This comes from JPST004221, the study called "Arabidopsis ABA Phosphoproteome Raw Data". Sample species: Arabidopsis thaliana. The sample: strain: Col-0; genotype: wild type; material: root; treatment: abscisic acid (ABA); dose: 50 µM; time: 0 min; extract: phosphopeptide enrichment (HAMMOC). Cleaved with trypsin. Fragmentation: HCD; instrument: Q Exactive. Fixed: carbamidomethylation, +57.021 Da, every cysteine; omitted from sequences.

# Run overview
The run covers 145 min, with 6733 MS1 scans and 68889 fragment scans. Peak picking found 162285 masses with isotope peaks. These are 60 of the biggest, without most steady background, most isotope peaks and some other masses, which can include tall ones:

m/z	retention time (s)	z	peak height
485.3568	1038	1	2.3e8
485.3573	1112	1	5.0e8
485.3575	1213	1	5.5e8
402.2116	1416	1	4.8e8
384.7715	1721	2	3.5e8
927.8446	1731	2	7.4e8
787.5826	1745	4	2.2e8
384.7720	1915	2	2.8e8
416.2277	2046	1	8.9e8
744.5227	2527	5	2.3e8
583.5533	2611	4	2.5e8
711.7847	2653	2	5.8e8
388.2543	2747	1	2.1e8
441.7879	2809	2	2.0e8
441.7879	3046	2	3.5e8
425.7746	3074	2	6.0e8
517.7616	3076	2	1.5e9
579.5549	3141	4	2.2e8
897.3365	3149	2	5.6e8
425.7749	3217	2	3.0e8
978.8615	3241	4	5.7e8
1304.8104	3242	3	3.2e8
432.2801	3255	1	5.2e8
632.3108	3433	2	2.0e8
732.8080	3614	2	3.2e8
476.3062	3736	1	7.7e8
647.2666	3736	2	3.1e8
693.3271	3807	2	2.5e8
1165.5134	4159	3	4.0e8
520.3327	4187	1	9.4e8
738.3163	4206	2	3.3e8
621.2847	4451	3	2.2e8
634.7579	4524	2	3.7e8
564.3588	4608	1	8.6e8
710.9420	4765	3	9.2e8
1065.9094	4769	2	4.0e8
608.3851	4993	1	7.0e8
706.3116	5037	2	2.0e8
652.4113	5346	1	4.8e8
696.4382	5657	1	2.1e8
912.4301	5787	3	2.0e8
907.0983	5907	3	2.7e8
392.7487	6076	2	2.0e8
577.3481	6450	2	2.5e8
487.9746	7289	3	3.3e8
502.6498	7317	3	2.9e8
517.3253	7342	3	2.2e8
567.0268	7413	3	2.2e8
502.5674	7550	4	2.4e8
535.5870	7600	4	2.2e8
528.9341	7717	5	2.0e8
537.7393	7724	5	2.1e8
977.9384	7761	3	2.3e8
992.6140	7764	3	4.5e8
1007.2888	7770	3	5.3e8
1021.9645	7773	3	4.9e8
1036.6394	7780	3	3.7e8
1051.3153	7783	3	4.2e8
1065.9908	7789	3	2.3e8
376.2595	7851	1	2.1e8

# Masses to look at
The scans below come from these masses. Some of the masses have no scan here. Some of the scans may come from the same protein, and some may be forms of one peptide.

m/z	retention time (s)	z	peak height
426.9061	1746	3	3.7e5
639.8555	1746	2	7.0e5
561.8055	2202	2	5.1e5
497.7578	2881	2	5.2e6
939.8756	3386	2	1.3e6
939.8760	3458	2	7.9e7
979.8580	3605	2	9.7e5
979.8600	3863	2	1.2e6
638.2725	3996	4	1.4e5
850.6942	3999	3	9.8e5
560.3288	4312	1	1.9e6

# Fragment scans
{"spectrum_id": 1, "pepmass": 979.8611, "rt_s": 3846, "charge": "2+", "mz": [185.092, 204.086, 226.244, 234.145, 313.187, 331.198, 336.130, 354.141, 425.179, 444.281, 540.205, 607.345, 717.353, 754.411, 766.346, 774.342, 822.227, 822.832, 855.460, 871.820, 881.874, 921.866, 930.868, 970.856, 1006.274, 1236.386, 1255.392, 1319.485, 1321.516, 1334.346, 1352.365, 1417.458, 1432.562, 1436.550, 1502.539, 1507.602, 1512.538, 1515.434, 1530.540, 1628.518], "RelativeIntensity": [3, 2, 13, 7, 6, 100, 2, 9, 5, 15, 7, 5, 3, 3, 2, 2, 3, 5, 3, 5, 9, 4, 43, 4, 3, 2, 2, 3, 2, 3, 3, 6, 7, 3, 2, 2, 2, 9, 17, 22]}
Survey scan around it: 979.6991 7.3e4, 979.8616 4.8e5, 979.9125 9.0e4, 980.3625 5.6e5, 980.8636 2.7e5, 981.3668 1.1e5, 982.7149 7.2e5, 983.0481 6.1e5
Peak identities:
ion	m/z
y2 +SK	234.145
y3 +P	331.198
y4 +I	444.281
y5 +Y	607.345
y6 +F	754.411
y7 +T	855.460
y14(2+)	871.820
b3 +SEH	354.141
b4 +A	425.179
b5 +D	540.205
b7 +S(ph)D	822.227
b11	1352.365
b12 +Y	1515.434
b13 +I	1628.518
y3-H2O	313.187
y12-H3PO4	1436.550
y13-H3PO4	1507.602
y14-H3PO4(2+)	822.832
b3-H2O	336.130
b9-H3PO4	1006.274
b12-H3PO4	1417.458
b13-H3PO4	1530.540
precursor-H3PO4(2+)	930.868
precursor-H2O(2+)	970.856
internal PS	185.092
Interpretation: SEHADS(ph)DS(ph)DTFYIPSK (prob. 0.99)

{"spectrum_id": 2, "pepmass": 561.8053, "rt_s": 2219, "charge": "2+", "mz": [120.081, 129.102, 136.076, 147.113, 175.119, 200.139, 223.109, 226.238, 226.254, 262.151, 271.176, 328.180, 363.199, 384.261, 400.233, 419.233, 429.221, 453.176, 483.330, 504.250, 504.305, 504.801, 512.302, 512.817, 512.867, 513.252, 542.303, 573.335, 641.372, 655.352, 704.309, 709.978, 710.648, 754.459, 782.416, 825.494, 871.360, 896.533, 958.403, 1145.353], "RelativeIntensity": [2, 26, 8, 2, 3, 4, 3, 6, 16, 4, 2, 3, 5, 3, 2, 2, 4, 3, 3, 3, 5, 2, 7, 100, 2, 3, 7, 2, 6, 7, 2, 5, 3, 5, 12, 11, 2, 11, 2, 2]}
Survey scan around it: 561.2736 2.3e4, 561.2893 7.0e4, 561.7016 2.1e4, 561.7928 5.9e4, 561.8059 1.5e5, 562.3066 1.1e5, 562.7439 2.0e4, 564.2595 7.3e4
Peak identities:
ion	m/z
y1 +R	175.119
b2 +KA	200.139
b3 +A	271.176
b4 +L	384.261
b5 +V	483.330
y4-H3PO4	429.221
y5-H3PO4	542.303
y6-H3PO4	641.372
y7-H3PO4	754.459
y8-H3PO4	825.494
y9-H3PO4	896.533
precursor-H3PO4(2+)	512.817
Interpretation: KAALVLNAS(ph)R (prob. 0.99)

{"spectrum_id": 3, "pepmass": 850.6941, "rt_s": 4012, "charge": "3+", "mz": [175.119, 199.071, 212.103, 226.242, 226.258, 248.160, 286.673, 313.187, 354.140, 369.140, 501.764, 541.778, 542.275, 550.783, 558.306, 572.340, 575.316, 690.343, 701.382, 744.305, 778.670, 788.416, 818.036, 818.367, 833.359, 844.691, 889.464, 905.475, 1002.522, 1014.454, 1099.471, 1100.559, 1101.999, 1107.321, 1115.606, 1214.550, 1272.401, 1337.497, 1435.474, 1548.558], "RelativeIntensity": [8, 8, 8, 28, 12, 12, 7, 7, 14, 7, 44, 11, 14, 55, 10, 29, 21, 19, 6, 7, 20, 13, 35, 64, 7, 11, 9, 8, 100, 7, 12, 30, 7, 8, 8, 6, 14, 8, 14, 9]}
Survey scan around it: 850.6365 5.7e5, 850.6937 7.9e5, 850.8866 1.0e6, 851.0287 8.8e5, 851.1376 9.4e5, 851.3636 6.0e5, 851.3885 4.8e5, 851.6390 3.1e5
Peak identities:
ion	m/z
y1 +R	175.119
y5	575.316
y6 +N(deam)	690.343
y8 +SK	905.475
y9 +P	1002.522
y9(2+)	501.764
y10 +I	1115.606
y10(2+)	558.306
y20(3+)	778.670
b3 +SEH	354.140
b11	1272.401
b12 +Y	1435.474
b13 +I	1548.558
b2-H2O	199.071
b10-H2O	1107.321
b12-H3PO4	1337.497
precursor-H3PO4(3+)	818.036
precursor-H2O(3+)	844.691
internal PSK	313.187
precursor-H3PO4(3+) M+1	818.367
Interpretation: SEHADS(ph)DSDTFYIPSKN(deam)ASIER (prob. 0.75)

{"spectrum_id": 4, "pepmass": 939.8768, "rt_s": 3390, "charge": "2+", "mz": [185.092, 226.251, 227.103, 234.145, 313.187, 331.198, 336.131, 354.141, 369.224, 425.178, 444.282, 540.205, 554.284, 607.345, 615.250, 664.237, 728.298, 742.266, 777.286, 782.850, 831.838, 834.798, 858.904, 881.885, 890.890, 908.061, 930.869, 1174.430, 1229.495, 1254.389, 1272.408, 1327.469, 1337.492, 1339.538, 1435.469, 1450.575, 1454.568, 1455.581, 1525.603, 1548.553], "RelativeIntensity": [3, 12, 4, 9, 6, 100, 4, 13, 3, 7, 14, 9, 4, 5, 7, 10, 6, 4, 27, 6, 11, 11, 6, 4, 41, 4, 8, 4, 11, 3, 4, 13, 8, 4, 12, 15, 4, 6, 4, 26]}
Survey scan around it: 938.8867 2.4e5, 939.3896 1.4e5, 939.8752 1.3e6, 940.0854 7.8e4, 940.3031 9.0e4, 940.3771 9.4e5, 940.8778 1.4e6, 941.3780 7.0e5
Compared with scan 1, this peptide measures about 79.97 Da lighter. Shared peaks include that scan's b3, b4, b5, y2, y3, y4 and y5. Moved by the same mass, divided by the ion's charge: scan 1's b7 to 742.266, b11 to 1272.408, b12 to 1435.469, b13 to 1548.553, y14(2+) to 831.838.
Peak identities:
ion	m/z
y2 +SK	234.145
y3 +P	331.198
y4 +I	444.282
y5 +Y	607.345
y11	1339.538
y12 +D	1454.568
y13 +A	1525.603
y14(2+) +H	831.838
b3 +SEH	354.141
b4 +A	425.178
b5 +D	540.205
b7 +SD	742.266
b11	1272.408
b12 +Y	1435.469
b13 +I	1548.553
y3-H2O	313.187
y14-H3PO4(2+)	782.850
b3-H2O	336.131
b11-H3PO4	1174.430
b11-H2O	1254.389
b12-H3PO4	1337.492
b13-H3PO4	1450.575
precursor-H3PO4(2+)	890.890
precursor-H2O(2+)	930.869
internal PS	185.092
y12 M+1	1455.581
Interpretation: SEHADSDS(ph)DTFYIPSK (prob. 0.90)

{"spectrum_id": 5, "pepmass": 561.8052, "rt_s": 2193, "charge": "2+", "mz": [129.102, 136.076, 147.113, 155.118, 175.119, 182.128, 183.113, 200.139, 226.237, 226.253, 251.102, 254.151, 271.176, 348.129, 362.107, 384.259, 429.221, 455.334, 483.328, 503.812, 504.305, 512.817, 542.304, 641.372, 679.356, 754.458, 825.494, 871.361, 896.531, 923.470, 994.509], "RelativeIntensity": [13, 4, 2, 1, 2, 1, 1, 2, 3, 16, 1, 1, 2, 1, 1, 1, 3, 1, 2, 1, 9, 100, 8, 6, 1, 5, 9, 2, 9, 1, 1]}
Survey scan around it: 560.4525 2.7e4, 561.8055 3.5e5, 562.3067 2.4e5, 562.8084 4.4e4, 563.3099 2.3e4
Same precursor as scan 2 and at about the same time. Shared peaks include scan 2's b2, b3, b4, b5 and y1.
Peak identities:
ion	m/z
y1 +R	175.119
y8	923.470
y9 +A	994.509
b2 +KA	200.139
b3 +A	271.176
b4 +L	384.259
b5 +V	483.328
y4-H3PO4	429.221
y5-H3PO4	542.304
y6-H3PO4	641.372
y7-H3PO4	754.458
y8-H3PO4	825.494
y9-H3PO4	896.531
b2-H2O	182.128
b2-NH3	183.113
b3-NH3	254.151
a5	455.334
precursor-H3PO4(2+)	512.817
Interpretation: KAALVLNAS(ph)R (prob. 0.99)

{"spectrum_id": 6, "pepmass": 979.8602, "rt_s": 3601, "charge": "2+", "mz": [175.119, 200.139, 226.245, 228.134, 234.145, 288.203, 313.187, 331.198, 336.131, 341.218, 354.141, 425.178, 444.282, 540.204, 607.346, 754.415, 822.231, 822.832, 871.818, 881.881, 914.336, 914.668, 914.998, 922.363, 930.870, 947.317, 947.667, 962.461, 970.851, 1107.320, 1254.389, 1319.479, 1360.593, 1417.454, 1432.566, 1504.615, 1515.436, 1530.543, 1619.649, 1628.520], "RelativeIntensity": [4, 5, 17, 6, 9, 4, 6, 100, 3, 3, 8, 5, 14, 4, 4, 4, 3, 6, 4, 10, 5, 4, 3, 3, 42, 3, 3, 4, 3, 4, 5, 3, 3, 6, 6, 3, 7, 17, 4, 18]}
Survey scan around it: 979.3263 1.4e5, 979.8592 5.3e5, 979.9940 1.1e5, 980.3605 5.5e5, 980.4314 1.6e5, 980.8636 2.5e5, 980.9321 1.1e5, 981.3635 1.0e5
The same precursor as scan 1, but 4 min earlier. Shared peaks include scan 1's b12, b13, y2, y3, y4, y5, y6 and y14(2+).
Peak identities:
ion	m/z
y2 +SK	234.145
y3 +P	331.198
y4 +I	444.282
y5 +Y	607.346
y6 +F	754.415
y14(2+)	871.818
b3 +SEH	354.141
b4 +A	425.178
b5 +D	540.204
b7 +S(ph)D	822.231
b12	1515.436
b13 +I	1628.520
y3-H2O	313.187
y14-H3PO4(2+)	822.832
b3-H2O	336.131
b10-H3PO4	1107.320
b11-H3PO4	1254.389
b12-H3PO4	1417.454
b13-H3PO4	1530.543
precursor-H3PO4(2+)	930.870
precursor-H2O(2+)	970.851
Interpretation: SEHADS(ph)DS(ph)DTFYIPSK (prob. 0.75); or SEHADS(ph)DSDT(ph)FYIPSK (prob. 0.25)
The site of the modification is ambiguous.

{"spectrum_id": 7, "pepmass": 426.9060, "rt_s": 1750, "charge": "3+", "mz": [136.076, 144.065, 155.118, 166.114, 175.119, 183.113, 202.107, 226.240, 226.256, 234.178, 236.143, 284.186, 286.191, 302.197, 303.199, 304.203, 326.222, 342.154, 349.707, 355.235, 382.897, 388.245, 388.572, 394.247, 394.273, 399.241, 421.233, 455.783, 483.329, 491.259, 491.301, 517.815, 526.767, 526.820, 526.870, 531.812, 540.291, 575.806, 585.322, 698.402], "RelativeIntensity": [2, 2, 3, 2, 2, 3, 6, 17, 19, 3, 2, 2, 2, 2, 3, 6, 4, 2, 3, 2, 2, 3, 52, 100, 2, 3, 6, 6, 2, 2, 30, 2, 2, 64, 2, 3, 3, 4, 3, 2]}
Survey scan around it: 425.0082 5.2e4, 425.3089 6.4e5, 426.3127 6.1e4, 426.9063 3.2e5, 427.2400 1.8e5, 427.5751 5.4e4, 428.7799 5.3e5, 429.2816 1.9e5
Peak identities:
ion	m/z
y1 +R	175.119
y2(2+) +R	166.114
y5(2+) +NAS(ph)	342.154
y9(2+)	540.291
y10(2+) +A	575.806
b5	483.329
y4-H3PO4(2+)	236.143
y5-H3PO4	585.322
y6-H3PO4	698.402
y6-H3PO4(2+)	349.707
y7-H3PO4(2+)	399.241
y8-H3PO4(2+)	455.783
y9-H3PO4(2+)	491.301
y10-H3PO4(2+)	526.820
b2-NH3	183.113
precursor-H3PO4(3+)	394.247
precursor-NH3(3+)	421.233
internal AALV	355.235
Interpretation: KAALVLNAS(ph)RR (prob. 0.99)

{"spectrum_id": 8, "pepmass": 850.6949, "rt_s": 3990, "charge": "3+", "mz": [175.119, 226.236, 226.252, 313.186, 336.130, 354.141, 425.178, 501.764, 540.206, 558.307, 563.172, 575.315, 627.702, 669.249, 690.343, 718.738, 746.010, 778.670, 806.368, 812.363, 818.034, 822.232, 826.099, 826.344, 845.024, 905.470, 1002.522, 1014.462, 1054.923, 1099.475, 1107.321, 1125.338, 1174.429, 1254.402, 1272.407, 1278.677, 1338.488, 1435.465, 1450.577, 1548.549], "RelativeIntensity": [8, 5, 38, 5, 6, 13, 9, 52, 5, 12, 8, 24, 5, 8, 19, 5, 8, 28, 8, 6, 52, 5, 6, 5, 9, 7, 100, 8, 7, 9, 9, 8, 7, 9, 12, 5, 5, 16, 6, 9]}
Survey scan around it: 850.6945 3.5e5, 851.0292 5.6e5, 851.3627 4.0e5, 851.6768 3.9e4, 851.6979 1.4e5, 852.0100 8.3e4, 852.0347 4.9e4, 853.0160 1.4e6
Against scan 1, this peptide measures about 591.36 Da heavier. The peaks in common include that scan's b3, b4, b5 and b7.
Peak identities:
ion	m/z
y1 +R	175.119
y5	575.315
y6 +N(deam)	690.343
y8 +SK	905.470
y9 +P	1002.522
y9(2+)	501.764
y10(2+) +I	558.307
y11 +Y	1278.677
y20(3+)	778.670
b3 +SEH	354.141
b4 +A	425.178
b5 +D	540.206
b7 +S(ph)D	822.232
b10 +SDT	1125.338
b10(2+)	563.172
b11 +F	1272.407
b12 +Y	1435.465
b13 +I	1548.549
y18-H3PO4(2+)	1014.462
b3-H2O	336.130
b10-H2O	1107.321
b11-H3PO4	1174.429
b11-H2O	1254.402
b11-H2O(2+)	627.702
b12-H3PO4(2+)	669.249
b13-H3PO4	1450.577
precursor-H3PO4(3+)	818.034
precursor-NH3(3+)	845.024
internal PSK	313.186
Interpretation: SEHADS(ph)DSDTFYIPSKN(deam)ASIER (prob. 0.90)

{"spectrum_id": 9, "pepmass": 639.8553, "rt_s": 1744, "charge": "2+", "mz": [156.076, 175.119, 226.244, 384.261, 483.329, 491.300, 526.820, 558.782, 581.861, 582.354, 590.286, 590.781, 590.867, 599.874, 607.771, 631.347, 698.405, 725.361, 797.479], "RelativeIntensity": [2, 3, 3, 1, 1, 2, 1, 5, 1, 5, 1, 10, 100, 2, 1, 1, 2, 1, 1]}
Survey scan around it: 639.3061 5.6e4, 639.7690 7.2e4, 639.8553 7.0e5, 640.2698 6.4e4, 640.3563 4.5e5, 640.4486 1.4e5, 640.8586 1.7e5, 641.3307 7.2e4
Against scan 2, the neutral mass is about 156.10 Da heavier. The peaks in common include that scan's b4, b5 and y1.
Peak identities:
ion	m/z
y1 +R	175.119
b4	384.261
b5 +V	483.329
y6-H3PO4	698.405
y7-H3PO4	797.479
y9-H3PO4(2+)	491.300
y10-H3PO4(2+)	526.820
precursor-H3PO4(2+)	590.867
precursor-NH3(2+)	631.347
Interpretation: KAALVLNAS(ph)RR (prob. 0.99)

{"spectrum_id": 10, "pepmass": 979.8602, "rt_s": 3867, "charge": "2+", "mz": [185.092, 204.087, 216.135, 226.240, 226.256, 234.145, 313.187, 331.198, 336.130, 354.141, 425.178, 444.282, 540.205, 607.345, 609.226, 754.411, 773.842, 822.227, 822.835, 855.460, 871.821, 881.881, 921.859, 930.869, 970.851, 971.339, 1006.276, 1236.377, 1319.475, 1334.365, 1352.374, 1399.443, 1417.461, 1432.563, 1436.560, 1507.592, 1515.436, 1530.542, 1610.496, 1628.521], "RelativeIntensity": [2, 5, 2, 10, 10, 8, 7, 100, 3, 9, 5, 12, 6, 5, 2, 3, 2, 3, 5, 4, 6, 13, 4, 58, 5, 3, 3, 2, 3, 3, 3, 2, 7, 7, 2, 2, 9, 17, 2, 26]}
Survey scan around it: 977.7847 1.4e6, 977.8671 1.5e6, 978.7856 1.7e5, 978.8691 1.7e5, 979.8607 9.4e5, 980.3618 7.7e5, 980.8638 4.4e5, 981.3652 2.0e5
Same precursor as scan 1 and at about the same time. Shared peaks include scan 1's b13, y2, y3, y4, y5, y6, y7 and y14(2+).
Peak identities:
ion	m/z
y2 +SK	234.145
y3 +P	331.198
y4 +I	444.282
y5 +Y	607.345
y6 +F	754.411
y7 +T	855.460
y14(2+)	871.821
b3 +SEH	354.141
b4 +A	425.178
b5 +D	540.205
b7 +S(ph)D	822.227
b11	1352.374
b12 +Y	1515.436
b13 +I	1628.521
y2-H2O	216.135
y3-H2O	313.187
y12-H3PO4	1436.560
y13-H3PO4	1507.592
y14-H3PO4(2+)	822.835
b3-H2O	336.130
b6-H3PO4	609.226
b9-H3PO4	1006.276
b11-H2O	1334.365
b12-H3PO4	1417.461
b13-H3PO4	1530.542
b13-H2O	1610.496
precursor-H3PO4(2+)	930.869
precursor-H2O(2+)	970.851
precursor-NH3(2+)	971.339
internal PS	185.092
Interpretation: SEHADS(ph)DS(ph)DTFYIPSK (prob. 0.99)

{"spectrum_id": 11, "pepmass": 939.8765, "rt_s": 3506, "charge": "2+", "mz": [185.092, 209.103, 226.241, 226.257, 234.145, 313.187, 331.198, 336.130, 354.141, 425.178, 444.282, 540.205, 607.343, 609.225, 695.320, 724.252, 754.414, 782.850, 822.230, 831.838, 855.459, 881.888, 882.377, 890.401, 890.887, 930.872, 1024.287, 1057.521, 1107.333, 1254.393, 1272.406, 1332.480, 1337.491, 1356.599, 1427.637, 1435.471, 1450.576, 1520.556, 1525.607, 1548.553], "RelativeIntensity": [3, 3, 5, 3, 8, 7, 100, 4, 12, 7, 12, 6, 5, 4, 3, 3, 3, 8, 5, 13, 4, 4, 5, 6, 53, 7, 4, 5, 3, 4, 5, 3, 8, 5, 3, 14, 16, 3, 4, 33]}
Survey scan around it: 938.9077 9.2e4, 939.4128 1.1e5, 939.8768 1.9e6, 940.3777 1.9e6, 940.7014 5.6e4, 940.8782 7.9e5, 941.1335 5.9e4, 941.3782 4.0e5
Same precursor as scan 4, but 2 min later. A modification may sit on another residue here, which would move the fragments between the two sites. Shared peaks include that scan's b12, b13, y2, y3, y4, y5, y13 and y14(2+).
Peak identities:
ion	m/z
y2 +SK	234.145
y3 +P	331.198
y4 +I	444.282
y5 +Y	607.343
y6 +F	754.414
y7 +T	855.459
y9 +SD	1057.521
y13	1525.607
y14(2+) +H	831.838
b3 +SEH	354.141
b4 +A	425.178
b5 +D	540.205
b7 +S(ph)D	822.230
b9 +SD	1024.287
b11 +TF	1272.406
b12 +Y	1435.471
b13 +I	1548.553
y3-H2O	313.187
y12-H3PO4	1356.599
y13-H3PO4	1427.637
y14-H3PO4(2+)	782.850
b3-H2O	336.130
b6-H3PO4	609.225
b7-H3PO4	724.252
b10-H2O	1107.333
b11-H2O	1254.393
b12-H3PO4	1337.491
b13-H3PO4	1450.576
a13	1520.556
precursor-H3PO4(2+)	890.887
precursor-H2O(2+)	930.872
internal PS	185.092
internal HA	209.103
Interpretation: SEHADS(ph)DSDTFYIPSK (prob. 0.99)

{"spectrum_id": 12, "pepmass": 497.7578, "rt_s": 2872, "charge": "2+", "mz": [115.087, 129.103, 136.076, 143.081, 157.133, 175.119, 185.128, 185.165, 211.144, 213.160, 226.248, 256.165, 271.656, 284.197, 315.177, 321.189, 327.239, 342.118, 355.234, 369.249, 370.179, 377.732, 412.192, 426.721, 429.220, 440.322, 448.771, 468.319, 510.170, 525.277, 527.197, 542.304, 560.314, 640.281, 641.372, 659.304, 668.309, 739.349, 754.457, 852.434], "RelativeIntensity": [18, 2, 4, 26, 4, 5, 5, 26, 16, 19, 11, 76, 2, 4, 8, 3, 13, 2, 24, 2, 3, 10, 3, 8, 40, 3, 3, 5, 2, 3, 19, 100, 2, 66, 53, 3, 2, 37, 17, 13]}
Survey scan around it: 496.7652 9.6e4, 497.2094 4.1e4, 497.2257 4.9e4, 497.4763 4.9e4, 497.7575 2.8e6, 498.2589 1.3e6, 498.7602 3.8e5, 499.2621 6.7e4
Compared with scan 5, the neutral mass is about 128.09 Da lighter. The peaks in common include that scan's y1. Shifted by that mass: scan 5's b3 to 143.081 (b2 here), b4 to 256.165 (b3 here), b5 to 355.234 (b4 here).
Peak identities:
ion	m/z
y1 +R	175.119
y2 +S(ph)	342.118
y4 +NA	527.197
y5 +L	640.281
y6 +V	739.349
y6(2+)	370.179
y7 +L	852.434
y7(2+)	426.721
b2 +AA	143.081
b3 +L	256.165
b4 +V	355.234
b5 +L	468.319
y3-H3PO4	315.177
y4-H3PO4	429.220
y4-NH3	510.170
y5-H3PO4	542.304
y5-H3PO4(2+)	271.656
y6-H3PO4	641.372
y6-H3PO4(2+)	321.189
y7-H3PO4	754.457
y7-H3PO4(2+)	377.732
a2	115.087
a4	327.239
a5	440.322
precursor-H3PO4(2+)	448.771
internal AL-CO	157.133
internal AL	185.128
internal LV-CO	185.165
internal LV	213.160
internal ALV	284.197
Interpretation: AALVLNAS(ph)R (prob. 0.99)

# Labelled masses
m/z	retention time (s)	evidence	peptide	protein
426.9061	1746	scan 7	KAALVLNAS(ph)RR	ACA8
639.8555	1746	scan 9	KAALVLNAS(ph)RR	ACA8
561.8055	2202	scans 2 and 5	KAALVLNAS(ph)R	ACA8
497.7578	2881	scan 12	AALVLNAS(ph)R	ACA8 (or a close relative)
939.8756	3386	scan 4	SEHADSDS(ph)DTFYIPSK	ACA8
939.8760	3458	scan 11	SEHADS(ph)DSDTFYIPSK	ACA8
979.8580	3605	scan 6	SEHADS(ph)DS(ph)DTFYIPSK (site uncertain)	ACA8
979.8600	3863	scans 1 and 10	SEHADS(ph)DS(ph)DTFYIPSK	ACA8
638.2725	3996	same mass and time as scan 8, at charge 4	SEHADS(ph)DSDTFYIPSKN(deam)ASIER	ACA8
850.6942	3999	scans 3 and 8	SEHADS(ph)DSDTFYIPSKN(deam)ASIER	ACA8
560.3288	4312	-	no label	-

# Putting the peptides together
- Scans 1, 2, 4, 5, 6, 7, 8, 9, 10, 11 and 12: 5 peptides of Calcium-transporting ATPase 8, plasma membrane-type (ACA8, Q9LF79). These scans cover residues 22-43 and 49-59 of its 1074 residues. 1 of the peptides could also come from a close relative. Scan 3 may belong here too.